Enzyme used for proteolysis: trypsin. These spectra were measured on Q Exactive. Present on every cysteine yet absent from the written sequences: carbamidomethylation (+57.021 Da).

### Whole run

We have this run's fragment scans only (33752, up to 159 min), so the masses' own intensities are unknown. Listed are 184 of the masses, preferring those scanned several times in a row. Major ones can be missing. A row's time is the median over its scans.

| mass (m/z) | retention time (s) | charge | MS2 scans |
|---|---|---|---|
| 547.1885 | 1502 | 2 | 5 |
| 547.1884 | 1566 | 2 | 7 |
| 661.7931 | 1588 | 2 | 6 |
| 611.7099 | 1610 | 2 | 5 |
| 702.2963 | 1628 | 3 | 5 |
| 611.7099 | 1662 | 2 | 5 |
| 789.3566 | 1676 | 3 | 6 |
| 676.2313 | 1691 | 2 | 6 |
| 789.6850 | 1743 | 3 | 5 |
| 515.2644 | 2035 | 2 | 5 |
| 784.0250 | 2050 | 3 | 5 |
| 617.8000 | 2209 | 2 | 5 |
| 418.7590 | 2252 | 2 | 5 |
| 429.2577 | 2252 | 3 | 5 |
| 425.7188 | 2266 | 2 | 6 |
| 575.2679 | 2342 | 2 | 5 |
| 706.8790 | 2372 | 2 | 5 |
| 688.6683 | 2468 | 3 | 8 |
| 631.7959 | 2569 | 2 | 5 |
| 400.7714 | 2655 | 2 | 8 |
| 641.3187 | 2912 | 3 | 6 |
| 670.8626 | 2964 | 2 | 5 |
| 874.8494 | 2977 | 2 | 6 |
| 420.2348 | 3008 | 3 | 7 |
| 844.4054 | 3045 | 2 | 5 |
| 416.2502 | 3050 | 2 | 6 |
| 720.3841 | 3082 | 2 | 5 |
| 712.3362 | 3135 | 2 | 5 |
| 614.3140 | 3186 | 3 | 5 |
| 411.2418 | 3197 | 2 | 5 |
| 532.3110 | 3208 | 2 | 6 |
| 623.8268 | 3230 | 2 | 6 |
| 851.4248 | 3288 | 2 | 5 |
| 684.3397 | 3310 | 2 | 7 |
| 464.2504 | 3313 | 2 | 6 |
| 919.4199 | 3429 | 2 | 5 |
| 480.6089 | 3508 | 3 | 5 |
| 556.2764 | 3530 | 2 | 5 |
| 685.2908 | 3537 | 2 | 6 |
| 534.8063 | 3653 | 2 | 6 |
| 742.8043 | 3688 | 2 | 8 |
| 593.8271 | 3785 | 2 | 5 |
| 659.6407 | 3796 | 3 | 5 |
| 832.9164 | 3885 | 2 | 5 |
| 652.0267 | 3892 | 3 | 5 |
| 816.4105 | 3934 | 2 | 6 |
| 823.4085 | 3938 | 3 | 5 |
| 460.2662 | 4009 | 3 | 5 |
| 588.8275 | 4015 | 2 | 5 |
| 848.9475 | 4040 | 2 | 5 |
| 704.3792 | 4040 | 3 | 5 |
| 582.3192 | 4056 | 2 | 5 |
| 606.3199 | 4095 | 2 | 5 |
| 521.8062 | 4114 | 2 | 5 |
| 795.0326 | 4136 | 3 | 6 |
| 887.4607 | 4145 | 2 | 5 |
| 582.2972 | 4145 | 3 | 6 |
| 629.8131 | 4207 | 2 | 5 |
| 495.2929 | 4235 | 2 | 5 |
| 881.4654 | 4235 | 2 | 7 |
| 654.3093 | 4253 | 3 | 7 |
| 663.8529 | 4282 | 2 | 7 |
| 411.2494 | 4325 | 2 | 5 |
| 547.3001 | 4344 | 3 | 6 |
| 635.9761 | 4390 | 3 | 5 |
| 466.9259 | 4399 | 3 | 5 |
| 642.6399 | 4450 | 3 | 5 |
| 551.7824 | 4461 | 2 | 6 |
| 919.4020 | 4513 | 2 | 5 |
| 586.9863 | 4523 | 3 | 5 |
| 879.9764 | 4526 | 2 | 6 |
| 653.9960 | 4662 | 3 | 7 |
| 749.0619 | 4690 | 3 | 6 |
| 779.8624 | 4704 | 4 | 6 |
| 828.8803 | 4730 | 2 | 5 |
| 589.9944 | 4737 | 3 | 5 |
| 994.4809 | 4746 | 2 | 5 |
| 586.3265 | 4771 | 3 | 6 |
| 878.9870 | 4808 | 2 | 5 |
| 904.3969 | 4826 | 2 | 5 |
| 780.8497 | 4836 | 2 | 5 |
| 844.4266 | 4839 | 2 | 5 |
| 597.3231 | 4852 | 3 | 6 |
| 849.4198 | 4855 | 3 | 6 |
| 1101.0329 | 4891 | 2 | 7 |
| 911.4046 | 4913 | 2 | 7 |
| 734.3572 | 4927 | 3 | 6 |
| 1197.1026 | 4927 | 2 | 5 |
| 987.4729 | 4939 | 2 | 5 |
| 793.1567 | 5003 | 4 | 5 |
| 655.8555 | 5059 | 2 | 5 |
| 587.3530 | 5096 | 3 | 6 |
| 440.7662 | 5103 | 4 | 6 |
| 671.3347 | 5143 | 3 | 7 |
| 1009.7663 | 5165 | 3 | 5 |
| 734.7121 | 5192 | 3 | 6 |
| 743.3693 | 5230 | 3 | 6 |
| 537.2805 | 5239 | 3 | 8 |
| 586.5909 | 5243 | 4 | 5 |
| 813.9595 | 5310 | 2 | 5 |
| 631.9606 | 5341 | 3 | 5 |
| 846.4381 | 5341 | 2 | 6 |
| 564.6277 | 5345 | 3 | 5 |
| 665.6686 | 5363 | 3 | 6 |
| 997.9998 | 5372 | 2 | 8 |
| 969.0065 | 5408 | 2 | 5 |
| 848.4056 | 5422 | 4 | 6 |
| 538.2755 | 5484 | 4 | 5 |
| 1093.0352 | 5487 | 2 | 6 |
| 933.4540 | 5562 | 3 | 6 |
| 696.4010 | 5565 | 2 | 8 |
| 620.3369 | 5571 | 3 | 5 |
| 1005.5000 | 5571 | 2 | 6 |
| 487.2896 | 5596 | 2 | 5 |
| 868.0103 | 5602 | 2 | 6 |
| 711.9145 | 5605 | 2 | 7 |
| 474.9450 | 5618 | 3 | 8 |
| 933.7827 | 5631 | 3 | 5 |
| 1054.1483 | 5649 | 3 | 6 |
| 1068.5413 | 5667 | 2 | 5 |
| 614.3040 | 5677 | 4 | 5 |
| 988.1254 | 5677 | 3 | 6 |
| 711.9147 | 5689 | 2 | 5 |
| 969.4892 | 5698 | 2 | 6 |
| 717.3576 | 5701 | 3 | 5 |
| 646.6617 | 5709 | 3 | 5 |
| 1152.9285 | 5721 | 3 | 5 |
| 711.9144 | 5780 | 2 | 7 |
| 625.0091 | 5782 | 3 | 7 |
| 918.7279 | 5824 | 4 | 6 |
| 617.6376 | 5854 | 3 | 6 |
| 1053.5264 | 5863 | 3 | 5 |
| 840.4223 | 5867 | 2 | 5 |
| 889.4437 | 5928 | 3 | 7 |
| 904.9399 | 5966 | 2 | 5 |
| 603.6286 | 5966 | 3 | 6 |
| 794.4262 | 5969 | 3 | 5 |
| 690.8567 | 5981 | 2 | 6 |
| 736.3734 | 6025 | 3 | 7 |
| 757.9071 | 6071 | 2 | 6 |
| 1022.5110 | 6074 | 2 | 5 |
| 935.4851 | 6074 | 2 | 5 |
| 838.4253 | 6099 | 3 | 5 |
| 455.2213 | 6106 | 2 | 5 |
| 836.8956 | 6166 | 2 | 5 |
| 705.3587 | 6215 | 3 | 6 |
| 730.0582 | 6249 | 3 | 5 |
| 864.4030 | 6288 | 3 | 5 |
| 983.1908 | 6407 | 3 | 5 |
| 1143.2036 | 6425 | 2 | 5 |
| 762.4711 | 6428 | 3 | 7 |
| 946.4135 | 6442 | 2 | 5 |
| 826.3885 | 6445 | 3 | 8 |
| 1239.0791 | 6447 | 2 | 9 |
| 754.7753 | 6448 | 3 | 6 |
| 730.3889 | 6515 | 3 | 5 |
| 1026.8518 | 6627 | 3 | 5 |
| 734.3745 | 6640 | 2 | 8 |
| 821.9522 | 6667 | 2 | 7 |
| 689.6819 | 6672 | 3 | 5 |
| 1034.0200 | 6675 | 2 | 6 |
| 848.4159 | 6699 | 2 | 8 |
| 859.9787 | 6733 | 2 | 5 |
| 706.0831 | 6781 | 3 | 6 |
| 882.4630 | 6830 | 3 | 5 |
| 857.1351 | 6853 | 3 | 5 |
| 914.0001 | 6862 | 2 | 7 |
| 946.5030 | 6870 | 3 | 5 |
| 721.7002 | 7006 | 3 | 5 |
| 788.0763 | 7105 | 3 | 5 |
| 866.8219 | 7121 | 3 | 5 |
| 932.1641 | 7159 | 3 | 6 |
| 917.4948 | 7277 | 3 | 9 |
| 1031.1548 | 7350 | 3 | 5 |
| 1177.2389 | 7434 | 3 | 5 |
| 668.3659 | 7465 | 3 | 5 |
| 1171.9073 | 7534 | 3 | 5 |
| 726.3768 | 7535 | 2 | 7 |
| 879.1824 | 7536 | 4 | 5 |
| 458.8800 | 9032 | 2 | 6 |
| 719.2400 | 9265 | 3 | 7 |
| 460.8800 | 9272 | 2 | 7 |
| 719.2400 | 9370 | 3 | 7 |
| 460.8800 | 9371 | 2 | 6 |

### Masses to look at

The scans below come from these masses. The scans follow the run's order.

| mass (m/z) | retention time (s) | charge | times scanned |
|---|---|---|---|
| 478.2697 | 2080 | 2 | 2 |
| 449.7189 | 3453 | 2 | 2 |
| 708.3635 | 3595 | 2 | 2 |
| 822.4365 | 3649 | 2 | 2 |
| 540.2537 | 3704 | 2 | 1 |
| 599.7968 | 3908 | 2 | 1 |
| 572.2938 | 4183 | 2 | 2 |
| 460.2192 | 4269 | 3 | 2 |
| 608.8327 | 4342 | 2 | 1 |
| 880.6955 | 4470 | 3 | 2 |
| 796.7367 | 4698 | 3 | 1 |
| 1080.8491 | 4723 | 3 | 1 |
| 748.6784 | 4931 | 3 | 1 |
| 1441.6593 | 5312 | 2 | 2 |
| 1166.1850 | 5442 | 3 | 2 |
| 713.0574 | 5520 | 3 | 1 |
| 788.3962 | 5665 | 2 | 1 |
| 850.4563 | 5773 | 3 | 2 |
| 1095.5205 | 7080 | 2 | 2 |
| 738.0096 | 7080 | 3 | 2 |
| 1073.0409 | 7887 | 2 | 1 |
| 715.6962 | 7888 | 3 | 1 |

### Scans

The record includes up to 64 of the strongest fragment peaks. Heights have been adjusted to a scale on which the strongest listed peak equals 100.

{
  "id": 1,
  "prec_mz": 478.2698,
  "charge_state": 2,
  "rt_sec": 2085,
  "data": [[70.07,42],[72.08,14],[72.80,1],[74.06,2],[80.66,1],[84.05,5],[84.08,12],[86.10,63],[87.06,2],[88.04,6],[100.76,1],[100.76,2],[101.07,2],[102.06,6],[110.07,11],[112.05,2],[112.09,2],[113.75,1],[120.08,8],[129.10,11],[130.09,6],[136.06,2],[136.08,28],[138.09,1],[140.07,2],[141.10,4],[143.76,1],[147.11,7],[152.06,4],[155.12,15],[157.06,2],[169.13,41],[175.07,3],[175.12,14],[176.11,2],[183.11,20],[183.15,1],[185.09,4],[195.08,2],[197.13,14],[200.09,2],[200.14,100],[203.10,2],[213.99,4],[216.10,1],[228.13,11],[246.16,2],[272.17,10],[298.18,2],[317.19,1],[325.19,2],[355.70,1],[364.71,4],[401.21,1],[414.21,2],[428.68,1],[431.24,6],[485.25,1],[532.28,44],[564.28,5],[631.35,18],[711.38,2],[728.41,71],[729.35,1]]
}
What each peak is: immonium P at 70.07, immonium V at 72.08, immonium T at 74.06, immonium L/I at 86.10, a1 at 87.06, immonium R-NH3 at 112.09, int PV-CO at 169.13, y1 at 175.12, int PV at 197.13, a2 at 200.14, int TN at 216.10, b2 at 228.13, y2 at 246.16, int PVT at 298.18, y3 at 317.19, b3 at 325.19, y7-H2O^2 at 355.70, y7^2 at 364.71, y4-NH3 at 414.21, y4 at 431.24, y5 at 532.28, y6 at 631.35, y7-NH3 at 711.38, y7 at 728.41
Putative peptide: NLPVTNAAR (0.99)

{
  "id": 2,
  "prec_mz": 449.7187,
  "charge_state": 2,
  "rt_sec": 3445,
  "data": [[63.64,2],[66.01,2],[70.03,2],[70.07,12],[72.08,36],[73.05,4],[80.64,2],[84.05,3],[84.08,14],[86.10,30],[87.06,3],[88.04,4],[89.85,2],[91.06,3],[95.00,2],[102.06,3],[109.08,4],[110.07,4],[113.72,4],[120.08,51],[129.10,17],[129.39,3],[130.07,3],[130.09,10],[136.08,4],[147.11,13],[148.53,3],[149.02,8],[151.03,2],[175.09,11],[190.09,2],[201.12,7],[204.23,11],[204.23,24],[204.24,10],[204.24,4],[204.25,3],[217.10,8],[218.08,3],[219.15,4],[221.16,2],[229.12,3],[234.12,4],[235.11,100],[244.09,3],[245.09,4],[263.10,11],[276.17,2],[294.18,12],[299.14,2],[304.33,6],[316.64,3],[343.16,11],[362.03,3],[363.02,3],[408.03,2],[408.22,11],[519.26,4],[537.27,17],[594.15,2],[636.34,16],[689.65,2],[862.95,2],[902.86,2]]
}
What each peak is: immonium V at 72.08, immonium E-H2O at 84.05, immonium K-NH3 at 84.08, immonium N at 87.06, a1 at 88.04, immonium E at 102.06, immonium F at 120.08, y1-H2O at 129.10, y1-NH3 at 130.09, y1 at 147.11, int VE-CO at 201.12, int VE at 229.12, a2 at 235.11, int EN at 244.09, b2-H2O at 245.09, b2 at 263.10, y2-H2O at 276.17, y2 at 294.18, int VEN at 343.16, y3 at 408.22, y4-H2O at 519.26, y4 at 537.27, y5 at 636.34
Putative peptide: DFVENFK (0.90)

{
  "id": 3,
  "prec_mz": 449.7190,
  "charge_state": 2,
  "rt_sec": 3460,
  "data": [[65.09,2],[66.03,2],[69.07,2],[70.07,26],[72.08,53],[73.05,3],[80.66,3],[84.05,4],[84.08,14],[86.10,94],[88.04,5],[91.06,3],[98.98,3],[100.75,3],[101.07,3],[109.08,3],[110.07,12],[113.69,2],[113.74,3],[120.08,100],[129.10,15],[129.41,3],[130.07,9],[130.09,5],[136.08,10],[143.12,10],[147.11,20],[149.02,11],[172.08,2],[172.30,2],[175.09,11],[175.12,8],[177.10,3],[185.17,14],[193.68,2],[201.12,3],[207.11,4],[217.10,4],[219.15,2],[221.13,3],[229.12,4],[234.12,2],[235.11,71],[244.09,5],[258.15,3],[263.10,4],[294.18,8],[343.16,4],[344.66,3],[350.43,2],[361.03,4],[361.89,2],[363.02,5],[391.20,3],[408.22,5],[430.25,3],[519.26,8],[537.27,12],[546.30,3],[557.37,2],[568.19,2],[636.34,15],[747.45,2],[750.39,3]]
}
The same precursor as scan 2 and at about the same time. Shared peaks include that scan's b2, y1, y2, y3, y4 and y5.
What each peak is: immonium V at 72.08, immonium E-H2O at 84.05, immonium K-NH3 at 84.08, a1 at 88.04, immonium F at 120.08, y1-H2O at 129.10, y1-NH3 at 130.09, y1 at 147.11, int VE-CO at 201.12, int VE at 229.12, a2 at 235.11, int EN at 244.09, b2 at 263.10, y2 at 294.18, int VEN at 343.16, y3-NH3 at 391.20, y3 at 408.22, y4-H2O at 519.26, y4 at 537.27, y5 at 636.34
Putative peptide: DFVENFK (0.90)

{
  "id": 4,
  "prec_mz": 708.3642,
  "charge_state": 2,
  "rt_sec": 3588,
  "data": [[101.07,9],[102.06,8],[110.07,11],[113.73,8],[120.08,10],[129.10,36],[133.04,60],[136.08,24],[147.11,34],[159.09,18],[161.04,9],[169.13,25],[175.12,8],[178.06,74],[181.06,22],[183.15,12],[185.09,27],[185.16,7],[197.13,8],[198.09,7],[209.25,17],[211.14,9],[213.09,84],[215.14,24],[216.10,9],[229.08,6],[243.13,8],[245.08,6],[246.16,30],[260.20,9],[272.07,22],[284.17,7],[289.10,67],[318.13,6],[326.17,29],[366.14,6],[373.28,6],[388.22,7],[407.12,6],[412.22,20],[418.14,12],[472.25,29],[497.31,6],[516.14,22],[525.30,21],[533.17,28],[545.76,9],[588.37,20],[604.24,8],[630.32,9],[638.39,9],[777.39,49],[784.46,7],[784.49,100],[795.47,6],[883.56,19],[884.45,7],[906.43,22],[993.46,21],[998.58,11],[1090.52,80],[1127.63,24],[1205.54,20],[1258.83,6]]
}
What each peak is: immonium Q at 101.07, immonium E at 102.06, y1-H2O at 129.10, a1 at 133.04, y1 at 147.11, y2 at 260.20, b2-NH3 at 272.07, b2 at 289.10, y3 at 373.28, int PVSQ at 412.22, b3 at 418.14, b4-NH3 at 516.14, int PVSQI at 525.30, b4 at 533.17, y5 at 588.37, int PVSQII at 638.39, y7 at 784.49, y8 at 883.56, y9 at 998.58, y10 at 1127.63
Putative peptide: CQEDVPVSQIIK (0.99)
Likely interfering peptide: LPDPSEFGTPEAR (2+), giving y1 at 175.12, b2 at 211.14, y2 at 246.16, b3 at 326.17, y4 at 472.25, y6 at 630.32, y7 at 777.39, y8 at 906.43, y9 at 993.46, y10 at 1090.52, y11 at 1205.54

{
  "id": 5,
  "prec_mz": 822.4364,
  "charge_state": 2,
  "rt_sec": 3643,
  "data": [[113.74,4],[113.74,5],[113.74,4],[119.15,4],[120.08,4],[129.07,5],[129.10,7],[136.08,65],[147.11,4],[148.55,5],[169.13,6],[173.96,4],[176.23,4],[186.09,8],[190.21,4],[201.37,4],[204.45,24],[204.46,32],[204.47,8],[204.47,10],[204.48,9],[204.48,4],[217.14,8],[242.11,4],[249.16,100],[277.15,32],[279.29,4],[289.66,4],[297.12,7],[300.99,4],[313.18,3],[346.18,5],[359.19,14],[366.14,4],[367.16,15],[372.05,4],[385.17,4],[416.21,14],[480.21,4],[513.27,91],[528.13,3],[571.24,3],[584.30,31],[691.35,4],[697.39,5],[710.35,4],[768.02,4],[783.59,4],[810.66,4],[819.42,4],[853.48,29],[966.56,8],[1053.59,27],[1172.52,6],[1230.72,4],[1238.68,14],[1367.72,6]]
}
What each peak is: y1-H2O at 129.10, immonium Y at 136.08, y1 at 147.11, int GQ at 186.09, a2 at 249.16, b2 at 277.15, y3 at 359.19, int PGPD at 367.16, y4 at 416.21, y5 at 513.27, y6 at 584.30, y7 at 697.39, y9 at 853.48, y10 at 966.56, y11 at 1053.59, y13 at 1238.68, y14 at 1367.72
Putative peptide: YIEGQSIGVIAPGPDK (0.99)

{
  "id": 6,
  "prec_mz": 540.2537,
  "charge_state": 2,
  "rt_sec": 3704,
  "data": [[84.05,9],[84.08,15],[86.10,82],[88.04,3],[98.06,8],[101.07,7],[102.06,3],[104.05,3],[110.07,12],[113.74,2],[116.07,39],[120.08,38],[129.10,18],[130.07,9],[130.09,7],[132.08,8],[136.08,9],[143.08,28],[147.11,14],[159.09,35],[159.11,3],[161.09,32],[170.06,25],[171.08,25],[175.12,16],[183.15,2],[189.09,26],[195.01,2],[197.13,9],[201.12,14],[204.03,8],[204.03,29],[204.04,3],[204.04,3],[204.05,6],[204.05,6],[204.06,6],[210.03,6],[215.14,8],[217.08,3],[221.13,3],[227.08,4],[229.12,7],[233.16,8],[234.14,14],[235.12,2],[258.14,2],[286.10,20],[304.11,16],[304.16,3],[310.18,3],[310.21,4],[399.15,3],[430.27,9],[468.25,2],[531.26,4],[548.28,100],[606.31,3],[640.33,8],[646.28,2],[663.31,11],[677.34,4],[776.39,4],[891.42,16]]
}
What each peak is: immonium E-H2O at 84.05, immonium L/I at 86.10, immonium D at 88.04, immonium E at 102.06, immonium F at 120.08, a2 at 161.09, b2-H2O at 171.08, y1 at 175.12, b2 at 189.09, int DL-CO at 201.12, int TD at 217.08, int DL at 229.12, b3-H2O at 286.10, b3 at 304.11, y2 at 304.16, y4 at 548.28, y5-NH3 at 646.28, y5 at 663.31, y6 at 776.39, y7 at 891.42
Putative peptide: STDLDPFER (0.99)

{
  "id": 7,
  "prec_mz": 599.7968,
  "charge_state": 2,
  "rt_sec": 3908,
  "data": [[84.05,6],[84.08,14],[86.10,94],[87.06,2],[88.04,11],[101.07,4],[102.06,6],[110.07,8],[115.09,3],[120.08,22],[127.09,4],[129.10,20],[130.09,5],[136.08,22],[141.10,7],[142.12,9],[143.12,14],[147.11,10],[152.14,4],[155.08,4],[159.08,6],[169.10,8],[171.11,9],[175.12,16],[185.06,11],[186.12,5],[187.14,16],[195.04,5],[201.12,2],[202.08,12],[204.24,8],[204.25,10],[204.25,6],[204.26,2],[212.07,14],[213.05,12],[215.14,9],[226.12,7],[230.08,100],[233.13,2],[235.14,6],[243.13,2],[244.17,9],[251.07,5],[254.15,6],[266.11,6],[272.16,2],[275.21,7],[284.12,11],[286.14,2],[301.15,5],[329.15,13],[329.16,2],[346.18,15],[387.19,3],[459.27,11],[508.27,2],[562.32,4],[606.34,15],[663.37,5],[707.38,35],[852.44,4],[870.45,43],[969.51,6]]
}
What each peak is: immonium L/I at 86.10, immonium N at 87.06, a1 at 88.04, immonium F at 120.08, immonium Y at 136.08, int IG-CO at 143.12, int IG at 171.11, y1 at 175.12, a2 at 202.08, b2-H2O at 212.07, b2-NH3 at 213.05, b2 at 230.08, a3 at 301.15, b3 at 329.15, y3-NH3 at 329.16, y3 at 346.18, y4 at 459.27, y5 at 606.34, y6 at 707.38, y7-H2O at 852.44, y7 at 870.45, y8 at 969.51
Putative peptide: DNVYTFIGNR (0.99)

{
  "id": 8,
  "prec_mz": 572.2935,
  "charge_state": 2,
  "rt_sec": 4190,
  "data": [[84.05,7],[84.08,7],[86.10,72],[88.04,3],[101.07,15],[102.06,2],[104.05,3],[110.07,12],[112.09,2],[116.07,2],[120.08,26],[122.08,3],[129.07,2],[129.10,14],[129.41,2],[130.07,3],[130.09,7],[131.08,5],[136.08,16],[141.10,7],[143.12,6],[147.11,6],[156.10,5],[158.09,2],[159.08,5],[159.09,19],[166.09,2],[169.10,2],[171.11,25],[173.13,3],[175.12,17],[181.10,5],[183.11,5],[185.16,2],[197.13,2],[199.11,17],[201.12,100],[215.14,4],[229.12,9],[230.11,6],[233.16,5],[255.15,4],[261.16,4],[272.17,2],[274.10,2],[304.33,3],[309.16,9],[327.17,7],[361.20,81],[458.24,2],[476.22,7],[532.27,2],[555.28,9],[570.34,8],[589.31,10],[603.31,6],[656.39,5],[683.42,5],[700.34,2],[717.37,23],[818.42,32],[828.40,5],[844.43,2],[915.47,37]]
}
What each peak is: immonium Q-NH3 at 84.05, immonium L/I at 86.10, a1 at 88.04, immonium Q at 101.07, immonium R-NH3 at 112.09, y1-NH3 at 158.09, immonium W at 159.09, int PT-CO at 171.11, y1 at 175.12, int PT-H2O at 181.10, int PT at 199.11, a2 at 201.12, b2 at 229.12, int TQ at 230.11, int PTQ-H2O at 309.16, int PTQ at 327.17, y2 at 361.20, y7^2 at 458.24, y3 at 476.22, b5 at 555.28, y4 at 589.31, y5-NH3 at 700.34, y5 at 717.37, y6 at 818.42, y7 at 915.47
Putative peptide: DIPTQLDWR (0.99)

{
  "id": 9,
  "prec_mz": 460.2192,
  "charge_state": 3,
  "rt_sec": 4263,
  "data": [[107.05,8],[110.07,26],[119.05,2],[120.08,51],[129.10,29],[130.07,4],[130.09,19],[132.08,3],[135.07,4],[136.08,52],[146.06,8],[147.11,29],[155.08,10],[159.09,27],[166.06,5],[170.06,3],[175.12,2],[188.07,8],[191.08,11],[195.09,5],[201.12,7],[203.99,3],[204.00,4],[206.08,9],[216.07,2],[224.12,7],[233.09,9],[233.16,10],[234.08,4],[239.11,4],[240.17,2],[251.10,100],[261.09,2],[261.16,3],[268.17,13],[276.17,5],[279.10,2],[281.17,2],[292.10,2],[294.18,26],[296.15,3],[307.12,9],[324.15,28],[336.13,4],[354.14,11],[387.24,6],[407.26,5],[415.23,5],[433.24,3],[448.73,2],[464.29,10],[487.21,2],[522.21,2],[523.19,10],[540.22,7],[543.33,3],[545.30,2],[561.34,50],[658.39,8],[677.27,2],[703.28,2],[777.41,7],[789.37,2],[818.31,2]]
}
What each peak is: immonium H at 110.07, immonium F at 120.08, y1-H2O at 129.10, y1-NH3 at 130.09, immonium Y at 136.08, y1 at 147.11, int PG at 155.08, immonium W at 159.09, int LF-CO at 233.16, int HT at 239.11, a2 at 251.10, b2-H2O at 261.09, int LF at 261.16, int PGL at 268.17, y2-H2O at 276.17, b2 at 279.10, y5^2 at 281.17, y2 at 294.18, int WH-CO at 296.15, int WH at 324.15, int HTD-H2O at 336.13, int HTD at 354.14, y3 at 407.26, int PGLF at 415.23, y8-H2O^2 at 448.73, y4 at 464.29, int YWH at 487.21, int WHTD at 540.22, y5 at 561.34, b5 at 703.28, y7 at 777.41, b6 at 818.31
Putative peptide: DYWHTDPGLFK (0.99)

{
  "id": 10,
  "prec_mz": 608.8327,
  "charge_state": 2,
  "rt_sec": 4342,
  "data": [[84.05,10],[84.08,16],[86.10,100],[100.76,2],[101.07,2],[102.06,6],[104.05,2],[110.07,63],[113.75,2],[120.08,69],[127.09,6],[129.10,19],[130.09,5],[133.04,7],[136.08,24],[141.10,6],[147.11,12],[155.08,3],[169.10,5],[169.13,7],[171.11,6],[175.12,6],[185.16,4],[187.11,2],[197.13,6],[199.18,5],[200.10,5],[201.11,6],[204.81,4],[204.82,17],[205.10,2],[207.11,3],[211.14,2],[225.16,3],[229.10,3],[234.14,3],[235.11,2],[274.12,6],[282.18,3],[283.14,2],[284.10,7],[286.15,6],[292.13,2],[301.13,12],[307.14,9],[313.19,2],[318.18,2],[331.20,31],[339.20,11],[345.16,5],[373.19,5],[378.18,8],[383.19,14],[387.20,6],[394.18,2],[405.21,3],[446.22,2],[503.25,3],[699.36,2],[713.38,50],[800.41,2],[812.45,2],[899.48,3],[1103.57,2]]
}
What each peak is: immonium K-NH3 at 84.08, immonium L/I at 86.10, immonium F at 120.08, y1-H2O at 129.10, y1-NH3 at 130.09, y1 at 147.11, int SV-H2O at 169.10, int VP-CO at 169.13, b2 at 171.11, int SV at 187.11, int VP at 197.13, int GF at 205.10, int FS-CO at 207.11, int PL at 211.14, y2 at 234.14, int FS at 235.11, int GFS-H2O at 274.12, int GFS at 292.13, y3-H2O at 313.19, b3 at 318.18, y3 at 331.20, int PLGD at 383.19, b4-H2O at 387.20, b4 at 405.21, y4 at 446.22, y5 at 503.25, y7 at 713.38, y8 at 812.45, y9 at 899.48, y11 at 1103.57
Putative peptide: LGFSVPLGDPSK (0.99)

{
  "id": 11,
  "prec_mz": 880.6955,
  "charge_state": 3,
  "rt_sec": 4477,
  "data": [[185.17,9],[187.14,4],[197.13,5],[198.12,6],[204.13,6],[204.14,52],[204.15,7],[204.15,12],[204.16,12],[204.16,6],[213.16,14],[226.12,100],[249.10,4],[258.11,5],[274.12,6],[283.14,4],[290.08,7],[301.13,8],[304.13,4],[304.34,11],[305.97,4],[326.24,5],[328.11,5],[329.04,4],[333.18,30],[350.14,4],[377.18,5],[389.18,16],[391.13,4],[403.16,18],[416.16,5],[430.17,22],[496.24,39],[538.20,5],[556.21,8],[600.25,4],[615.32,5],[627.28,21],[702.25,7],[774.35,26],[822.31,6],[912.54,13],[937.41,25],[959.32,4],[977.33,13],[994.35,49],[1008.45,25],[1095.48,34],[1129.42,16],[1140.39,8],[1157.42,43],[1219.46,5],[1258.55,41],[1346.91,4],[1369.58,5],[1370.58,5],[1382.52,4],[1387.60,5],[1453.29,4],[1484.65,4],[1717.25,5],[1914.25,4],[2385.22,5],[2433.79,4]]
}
What each peak is: none
Putative peptide: unknown

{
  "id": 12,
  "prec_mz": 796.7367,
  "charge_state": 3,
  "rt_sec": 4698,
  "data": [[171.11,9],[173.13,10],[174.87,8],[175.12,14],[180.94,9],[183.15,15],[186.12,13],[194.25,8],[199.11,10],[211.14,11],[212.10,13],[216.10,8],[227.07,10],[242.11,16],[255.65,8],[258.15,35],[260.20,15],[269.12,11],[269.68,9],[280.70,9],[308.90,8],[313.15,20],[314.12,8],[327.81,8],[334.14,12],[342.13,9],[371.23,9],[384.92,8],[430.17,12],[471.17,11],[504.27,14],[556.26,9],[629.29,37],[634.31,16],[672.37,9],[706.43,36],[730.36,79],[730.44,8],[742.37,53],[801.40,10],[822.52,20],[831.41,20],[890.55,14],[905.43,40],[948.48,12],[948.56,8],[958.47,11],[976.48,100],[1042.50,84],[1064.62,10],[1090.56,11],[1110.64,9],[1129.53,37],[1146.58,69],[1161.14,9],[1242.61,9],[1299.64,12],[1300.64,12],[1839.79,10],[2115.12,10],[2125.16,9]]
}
What each peak is: int IG at 171.11, int TP at 199.11, int PN at 212.10, int NT at 216.10, int GLS at 258.15, y2 at 260.20, b2-NH3 at 269.12, b5-H2O^2 at 313.15, int PED at 342.13, y3-H2O at 371.23, int PEDE at 471.17, y4 at 504.27, y10-H2O^2 at 556.26, y6 at 730.36, b6 at 742.37, y7 at 831.41, b7 at 905.43, a8 at 948.48, b8-H2O at 958.47, b8 at 976.48, y9 at 1042.50, y10 at 1129.53, b10 at 1146.58, y11 at 1242.61, y12 at 1299.64, y12+i at 1300.64
Putative peptide: ERDID(+14.02)VYAIGLSPNTPEDELK (0.25) or ERD(+14.02)IDVYAIGLSPNTPEDELK (0.25) or ER(+14.02)DIDVYAIGLSPNTPEDELK (0.05) or something else (0.45)
Positional isomers that this scan does not fully resolve.

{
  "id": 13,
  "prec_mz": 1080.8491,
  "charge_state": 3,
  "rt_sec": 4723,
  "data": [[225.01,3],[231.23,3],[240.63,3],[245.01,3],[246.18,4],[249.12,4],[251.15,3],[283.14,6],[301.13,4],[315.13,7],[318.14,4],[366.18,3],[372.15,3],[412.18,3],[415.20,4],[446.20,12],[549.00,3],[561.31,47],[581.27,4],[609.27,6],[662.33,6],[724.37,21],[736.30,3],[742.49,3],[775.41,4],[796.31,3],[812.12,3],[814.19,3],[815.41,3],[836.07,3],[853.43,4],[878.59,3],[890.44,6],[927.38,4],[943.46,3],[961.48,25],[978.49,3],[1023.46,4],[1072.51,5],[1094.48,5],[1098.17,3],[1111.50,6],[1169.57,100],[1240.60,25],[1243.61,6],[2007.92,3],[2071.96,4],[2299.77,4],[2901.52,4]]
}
What each peak is: y2 at 246.18, b2 at 249.12, int HI at 251.15, int PGQ at 283.14, int YH at 301.13, int GQE at 315.13, int PGY at 318.14, int HID at 366.18, int PGQE at 412.18, int PSMV at 415.20, int PGYQ at 446.20, y5 at 561.31, int PGYQY at 609.27, b5 at 662.33, y6 at 724.37, b6 at 775.41, b7 at 890.44, b8-H2O at 943.46, b8 at 961.48, y9 at 1072.51, y10 at 1169.57, y11 at 1240.60, b11 at 1243.61, b19 at 2071.96
Putative peptide: FTIYHIDAPGQESNAENLAPGYQYPSMVK (0.90)

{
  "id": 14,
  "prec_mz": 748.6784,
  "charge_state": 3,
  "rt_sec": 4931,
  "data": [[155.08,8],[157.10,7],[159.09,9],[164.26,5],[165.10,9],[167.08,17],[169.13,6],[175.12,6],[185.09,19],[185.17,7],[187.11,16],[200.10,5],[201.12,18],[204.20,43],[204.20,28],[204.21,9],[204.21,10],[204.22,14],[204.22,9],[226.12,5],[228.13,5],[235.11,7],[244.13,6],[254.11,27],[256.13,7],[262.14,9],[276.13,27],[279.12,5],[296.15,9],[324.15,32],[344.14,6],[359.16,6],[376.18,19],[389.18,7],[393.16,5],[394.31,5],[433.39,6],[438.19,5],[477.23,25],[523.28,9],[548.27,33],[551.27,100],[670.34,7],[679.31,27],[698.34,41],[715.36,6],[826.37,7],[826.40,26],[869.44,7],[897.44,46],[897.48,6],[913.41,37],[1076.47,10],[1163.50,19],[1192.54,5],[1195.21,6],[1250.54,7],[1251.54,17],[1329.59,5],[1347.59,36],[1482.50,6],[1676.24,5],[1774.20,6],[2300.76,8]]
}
What each peak is: int PS-CO at 157.10, immonium W at 159.09, int PS-H2O at 167.08, int PS at 185.09, int QA at 200.10, int GGI at 228.13, int SF at 235.11, y2-H2O at 244.13, int APS at 256.13, y2 at 262.14, int FQ at 276.13, int FM at 279.12, a2 at 296.15, b2 at 324.15, y3-NH3 at 359.16, y3 at 376.18, b4 at 438.19, y4 at 477.23, a5 at 523.28, y5 at 548.27, b5 at 551.27, a6 at 670.34, y6 at 679.31, b6 at 698.34, y7 at 826.37, b7 at 826.40, a8 at 869.44, b8 at 897.44, y8 at 913.41, y9 at 1076.47, y10 at 1163.50, y11 at 1250.54, y12-H2O at 1329.59, y12 at 1347.59
Putative peptide: HWGGIFQAPSSYSFMATNDK (0.99)

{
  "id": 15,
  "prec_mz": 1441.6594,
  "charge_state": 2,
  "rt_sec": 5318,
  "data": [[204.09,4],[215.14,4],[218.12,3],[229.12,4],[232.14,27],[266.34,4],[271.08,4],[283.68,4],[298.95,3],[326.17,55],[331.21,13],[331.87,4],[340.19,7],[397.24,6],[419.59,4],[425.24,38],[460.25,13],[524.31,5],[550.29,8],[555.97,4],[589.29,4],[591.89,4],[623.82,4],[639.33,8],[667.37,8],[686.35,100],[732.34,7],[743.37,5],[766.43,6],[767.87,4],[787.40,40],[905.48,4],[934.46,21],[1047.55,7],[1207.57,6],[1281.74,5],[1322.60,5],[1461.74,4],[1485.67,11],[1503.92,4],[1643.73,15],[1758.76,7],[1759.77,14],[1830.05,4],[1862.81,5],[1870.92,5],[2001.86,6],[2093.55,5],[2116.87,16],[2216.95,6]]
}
What each peak is: a2 at 215.14, int VE at 229.12, y2 at 232.14, int PVE at 326.17, y3 at 331.21, b3 at 340.19, int PVEV at 425.24, y4 at 460.25, int PVEVV at 524.31, b5-H2O at 550.29, y5 at 589.29, int PVEVVD at 639.33, b6 at 667.37, y6 at 686.35, b7 at 766.43, y7 at 787.40, y8 at 934.46, y9 at 1047.55, y10 at 1207.57, y11 at 1322.60, y12 at 1485.67, y14 at 1643.73, y15 at 1758.76, y15+i at 1759.77, y17 at 2001.86, y18 at 2116.87
Putative peptide: EIPVEVVDNEDGTYDCLFTPEEVGR (0.99)

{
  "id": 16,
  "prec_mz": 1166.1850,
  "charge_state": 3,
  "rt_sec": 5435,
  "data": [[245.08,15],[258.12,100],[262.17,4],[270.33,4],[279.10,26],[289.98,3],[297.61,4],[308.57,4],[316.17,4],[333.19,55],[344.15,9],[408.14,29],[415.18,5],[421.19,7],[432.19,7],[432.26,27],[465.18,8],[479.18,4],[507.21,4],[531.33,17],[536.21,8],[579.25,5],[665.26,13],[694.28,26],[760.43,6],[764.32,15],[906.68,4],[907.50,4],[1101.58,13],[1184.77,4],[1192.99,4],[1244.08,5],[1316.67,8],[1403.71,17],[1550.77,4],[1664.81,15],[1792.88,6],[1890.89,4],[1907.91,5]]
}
What each peak is: int DE at 245.08, b2 at 258.12, int YD at 279.10, y2-NH3 at 316.17, y2 at 333.19, int DEV at 344.15, int YDE at 408.14, b3 at 421.19, int PGYN at 432.19, y3 at 432.26, int WYD at 465.18, int YDEV at 507.21, y4 at 531.33, b4 at 536.21, int PGYNF at 579.25, b5 at 665.26, int PGYNFD at 694.28, y6 at 760.43, b6 at 764.32, y7 at 907.50, y9 at 1101.58, y12 at 1316.67, y13 at 1403.71, y14 at 1550.77, y16 at 1664.81, y17 at 1792.88, y18-NH3 at 1890.89, y18 at 1907.91
Putative peptide: AWYDEVCSPGYNFDQGGFSGGTGHFTQVVWK (0.99)

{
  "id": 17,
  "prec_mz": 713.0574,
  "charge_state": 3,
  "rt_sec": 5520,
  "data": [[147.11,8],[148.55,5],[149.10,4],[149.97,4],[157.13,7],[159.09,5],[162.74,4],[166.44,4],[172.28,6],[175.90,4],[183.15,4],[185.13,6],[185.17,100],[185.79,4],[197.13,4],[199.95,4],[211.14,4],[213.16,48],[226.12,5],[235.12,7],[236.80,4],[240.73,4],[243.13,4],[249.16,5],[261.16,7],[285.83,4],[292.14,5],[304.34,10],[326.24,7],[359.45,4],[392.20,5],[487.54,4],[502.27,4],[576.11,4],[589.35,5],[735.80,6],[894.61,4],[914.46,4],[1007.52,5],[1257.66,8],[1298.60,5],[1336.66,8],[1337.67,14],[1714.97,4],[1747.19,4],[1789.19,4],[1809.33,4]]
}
What each peak is: y1 at 147.11, int IA-CO at 157.13, int PL-CO at 183.15, int IA at 185.13, a2 at 185.17, int PL at 211.14, b2 at 213.16, int PH at 235.12, int LE at 243.13, y2 at 261.16, int GPH at 292.14, b3 at 326.24, y3 at 392.20, y8 at 1007.52, y11 at 1336.66
Putative peptide: LVIALGPHPMTPLELYMNK (0.90)

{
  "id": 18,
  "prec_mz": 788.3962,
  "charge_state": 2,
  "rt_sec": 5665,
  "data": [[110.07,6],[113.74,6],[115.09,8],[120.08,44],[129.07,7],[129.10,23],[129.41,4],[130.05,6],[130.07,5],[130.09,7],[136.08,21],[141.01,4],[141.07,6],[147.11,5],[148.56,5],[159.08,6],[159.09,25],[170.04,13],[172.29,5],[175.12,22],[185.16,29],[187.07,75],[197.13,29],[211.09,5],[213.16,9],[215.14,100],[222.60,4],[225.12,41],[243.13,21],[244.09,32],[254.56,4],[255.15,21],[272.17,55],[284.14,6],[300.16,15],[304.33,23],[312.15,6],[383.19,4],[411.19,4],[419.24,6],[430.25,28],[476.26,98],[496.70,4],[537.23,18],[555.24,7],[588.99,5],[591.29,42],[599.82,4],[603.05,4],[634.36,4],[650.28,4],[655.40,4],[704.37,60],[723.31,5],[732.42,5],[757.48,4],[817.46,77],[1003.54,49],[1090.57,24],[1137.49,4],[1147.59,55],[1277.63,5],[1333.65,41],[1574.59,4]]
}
What each peak is: immonium F at 120.08, int GE-CO at 159.08, immonium W at 159.09, y1 at 175.12, int GE at 187.07, a2 at 215.14, b2-H2O at 225.12, b2 at 243.13, int GEG at 244.09, y2-NH3 at 255.15, y2 at 272.17, b3 at 300.16, b4-H2O at 411.19, y3 at 419.24, y4 at 476.26, b6-H2O at 555.24, y5 at 591.29, y6 at 704.37, y7 at 817.46, y8 at 1003.54, y9 at 1090.57, y10 at 1147.59, y12 at 1333.65
Putative peptide: ELGEGSWLLDGFPR (0.99)

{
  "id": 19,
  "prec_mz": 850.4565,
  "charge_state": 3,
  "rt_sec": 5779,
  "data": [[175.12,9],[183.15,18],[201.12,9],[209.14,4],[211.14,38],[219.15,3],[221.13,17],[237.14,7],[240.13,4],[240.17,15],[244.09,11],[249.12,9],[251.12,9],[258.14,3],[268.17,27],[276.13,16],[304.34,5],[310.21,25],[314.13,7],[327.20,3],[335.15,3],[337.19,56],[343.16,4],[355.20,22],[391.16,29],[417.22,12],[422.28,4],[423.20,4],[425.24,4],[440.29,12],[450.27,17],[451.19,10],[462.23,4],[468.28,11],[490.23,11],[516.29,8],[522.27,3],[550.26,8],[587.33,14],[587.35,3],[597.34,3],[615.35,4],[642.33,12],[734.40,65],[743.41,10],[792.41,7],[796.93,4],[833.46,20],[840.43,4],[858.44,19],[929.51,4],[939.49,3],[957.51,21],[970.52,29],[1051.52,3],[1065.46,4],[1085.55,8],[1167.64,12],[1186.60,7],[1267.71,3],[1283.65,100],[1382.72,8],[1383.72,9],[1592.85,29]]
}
What each peak is: y1 at 175.12, int PL-CO at 183.15, int IS at 201.12, int HV-CO at 209.14, int PL at 211.14, int HV at 237.14, int GIS-H2O at 240.13, a3 at 240.17, int QD at 244.09, int GIS at 258.14, b3 at 268.17, int FQ at 276.13, int VPL at 310.21, int PTD at 314.13, a4 at 327.20, b4-H2O at 337.19, int QDV at 343.16, b4 at 355.20, int FQD at 391.16, y3 at 417.22, int DVPL at 425.24, a5 at 440.29, b5-H2O at 450.27, int PTDH at 451.19, b5 at 468.28, int FQDV at 490.23, y4 at 516.29, int PTDHV at 550.26, y5 at 587.33, a6 at 587.35, b6-H2O at 597.34, b6 at 615.35, y11^2 at 642.33, y6 at 734.40, b7 at 743.41, y14^2 at 796.93, y7 at 833.46, b8-H2O at 840.43, b8 at 858.44, a9 at 929.51, b9-H2O at 939.49, b9 at 957.51, y8 at 970.52, y9 at 1085.55, b11 at 1167.64, y10 at 1186.60, y11 at 1283.65, y12 at 1382.72, y12+i at 1383.72, y14 at 1592.85
Putative peptide: PGISIFQDVPLVPTDHVFAVNQR (0.98)

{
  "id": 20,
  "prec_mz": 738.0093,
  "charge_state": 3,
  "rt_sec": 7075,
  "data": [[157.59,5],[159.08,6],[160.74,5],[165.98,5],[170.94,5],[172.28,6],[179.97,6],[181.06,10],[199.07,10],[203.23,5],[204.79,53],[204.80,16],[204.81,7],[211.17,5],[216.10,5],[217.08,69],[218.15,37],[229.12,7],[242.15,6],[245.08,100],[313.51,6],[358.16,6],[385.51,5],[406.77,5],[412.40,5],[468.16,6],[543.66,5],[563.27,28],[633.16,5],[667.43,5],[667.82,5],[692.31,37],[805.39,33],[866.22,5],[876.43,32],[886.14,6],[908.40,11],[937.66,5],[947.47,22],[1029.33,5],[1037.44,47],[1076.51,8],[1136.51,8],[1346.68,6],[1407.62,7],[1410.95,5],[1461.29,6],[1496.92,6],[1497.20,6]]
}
What each peak is: int SA at 159.08, int QS at 216.10, a2 at 217.08, y2 at 218.15, int EV at 229.12, int LQ at 242.15, b2 at 245.08, b3 at 358.16, y5 at 563.27, y6 at 692.31, y7 at 805.39, y8 at 876.43, b8 at 908.40, y9 at 947.47, b9 at 1037.44, y10 at 1076.51, b10 at 1136.51, b13 at 1407.62
Putative peptide: DELQSALEEVEAALESEEAK with a sodium ion in place of a proton (+21.982 Da) (unlocalised) (0.90)

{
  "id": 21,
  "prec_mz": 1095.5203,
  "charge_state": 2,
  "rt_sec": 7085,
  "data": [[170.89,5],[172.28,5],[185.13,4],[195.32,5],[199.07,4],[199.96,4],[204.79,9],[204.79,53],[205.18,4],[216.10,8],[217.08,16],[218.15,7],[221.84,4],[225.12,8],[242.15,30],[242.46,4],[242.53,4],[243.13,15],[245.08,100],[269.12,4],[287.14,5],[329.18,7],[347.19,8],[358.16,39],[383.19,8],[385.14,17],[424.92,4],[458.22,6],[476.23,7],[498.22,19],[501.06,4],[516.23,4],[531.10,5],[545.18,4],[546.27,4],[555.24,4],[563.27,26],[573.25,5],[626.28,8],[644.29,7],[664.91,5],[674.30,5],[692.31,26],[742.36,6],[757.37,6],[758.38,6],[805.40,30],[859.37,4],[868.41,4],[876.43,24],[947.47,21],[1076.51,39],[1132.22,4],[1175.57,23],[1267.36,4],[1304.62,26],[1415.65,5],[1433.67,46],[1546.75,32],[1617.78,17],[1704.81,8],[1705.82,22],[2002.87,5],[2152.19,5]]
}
Against scan 20, the neutral mass is about 21.98 Da lighter. Recurring here: scan 20's b3, y2, y5, y6, y7, y8, y9 and y10.
What each peak is: int AL at 185.13, int QS at 216.10, a2 at 217.08, y2 at 218.15, int EL-H2O at 225.12, int LQ at 242.15, int EL at 243.13, b2 at 245.08, int QSA-H2O at 269.12, int QSA at 287.14, y3-H2O at 329.18, y3 at 347.19, b3 at 358.16, y4-H2O at 458.22, y4 at 476.23, b5-H2O at 555.24, y5 at 563.27, b5 at 573.25, b6-H2O at 626.28, b6 at 644.29, y6-H2O at 674.30, y6 at 692.31, b7 at 757.37, y7 at 805.40, b8-H2O at 868.41, y8 at 876.43, y9 at 947.47, y10 at 1076.51, y11 at 1175.57, y12 at 1304.62, y13-H2O at 1415.65, y13 at 1433.67, y14 at 1546.75, y15 at 1617.78, y16 at 1704.81
Putative peptide: DELQSALEEVEAALESEEAK (0.99)

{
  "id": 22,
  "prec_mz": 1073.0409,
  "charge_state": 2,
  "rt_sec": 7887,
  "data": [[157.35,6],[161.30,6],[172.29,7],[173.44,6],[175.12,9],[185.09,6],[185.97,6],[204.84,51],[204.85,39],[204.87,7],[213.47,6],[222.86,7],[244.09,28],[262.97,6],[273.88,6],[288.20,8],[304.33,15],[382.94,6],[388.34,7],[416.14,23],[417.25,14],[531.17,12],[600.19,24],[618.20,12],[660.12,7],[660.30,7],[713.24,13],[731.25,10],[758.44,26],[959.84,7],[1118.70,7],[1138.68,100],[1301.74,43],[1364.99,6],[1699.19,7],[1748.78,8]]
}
What each peak is: y1 at 175.12, b2 at 185.09, int AGD at 244.09, y2 at 288.20, y3 at 417.25, b8-H2O at 713.24, b8 at 731.25, y6 at 758.44, y10 at 1138.68, y11 at 1301.74
Putative peptide: (+42.01)-AAGDGDDSLYPIAVLIDELR (0.90)

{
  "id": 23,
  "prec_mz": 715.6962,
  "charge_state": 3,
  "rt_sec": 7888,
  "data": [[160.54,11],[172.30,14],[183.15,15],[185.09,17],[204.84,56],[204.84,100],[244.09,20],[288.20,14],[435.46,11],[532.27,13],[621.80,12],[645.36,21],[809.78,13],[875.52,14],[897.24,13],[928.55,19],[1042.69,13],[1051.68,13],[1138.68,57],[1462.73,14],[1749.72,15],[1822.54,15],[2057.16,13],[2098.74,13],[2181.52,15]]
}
Same neutral mass as scan 22, in a different charge state and at about the same time. Shared peaks include scan 22's b2, y2 and y10.
What each peak is: b2 at 185.09, int AGD at 244.09, y2 at 288.20, y4 at 532.27, y5 at 645.36, y8 at 928.55, y10 at 1138.68
Putative peptide: (+42.01)-AAGDGDDSLYPIAVLIDELR (0.90)

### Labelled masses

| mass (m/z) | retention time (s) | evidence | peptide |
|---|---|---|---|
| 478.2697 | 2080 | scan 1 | NLPVTNAAR |
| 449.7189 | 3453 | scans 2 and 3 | DFVENFK |
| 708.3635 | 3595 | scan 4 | CQEDVPVSQIIK |
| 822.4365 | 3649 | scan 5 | YIEGQSIGVIAPGPDK |
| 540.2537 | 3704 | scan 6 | STDLDPFER |
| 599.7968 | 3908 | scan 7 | DNVYTFIGNR |
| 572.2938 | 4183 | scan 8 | DIPTQLDWR |
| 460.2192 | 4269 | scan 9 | DYWHTDPGLFK |
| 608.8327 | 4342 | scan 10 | LGFSVPLGDPSK |
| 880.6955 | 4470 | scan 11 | unknown |
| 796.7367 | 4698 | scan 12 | ERDID(+14.02)VYAIGLSPNTPEDELK (only a guess) |
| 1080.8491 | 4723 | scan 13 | FTIYHIDAPGQESNAENLAPGYQYPSMVK |
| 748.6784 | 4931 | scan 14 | HWGGIFQAPSSYSFMATNDK |
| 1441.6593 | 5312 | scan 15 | EIPVEVVDNEDGTYDCLFTPEEVGR |
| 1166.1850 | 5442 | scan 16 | AWYDEVCSPGYNFDQGGFSGGTGHFTQVVWK |
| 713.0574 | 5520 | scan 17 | LVIALGPHPMTPLELYMNK |
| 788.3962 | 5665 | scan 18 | ELGEGSWLLDGFPR |
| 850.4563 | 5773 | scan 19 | PGISIFQDVPLVPTDHVFAVNQR |
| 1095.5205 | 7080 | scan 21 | DELQSALEEVEAALESEEAK |
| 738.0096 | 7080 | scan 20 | DELQSALEEVEAALESEEAK and a sodium ion in place of a proton (+21.982 Da), position not fixed by the fragments |
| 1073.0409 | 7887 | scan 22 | (+42.01)-AAGDGDDSLYPIAVLIDELR |
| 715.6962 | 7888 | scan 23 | (+42.01)-AAGDGDDSLYPIAVLIDELR |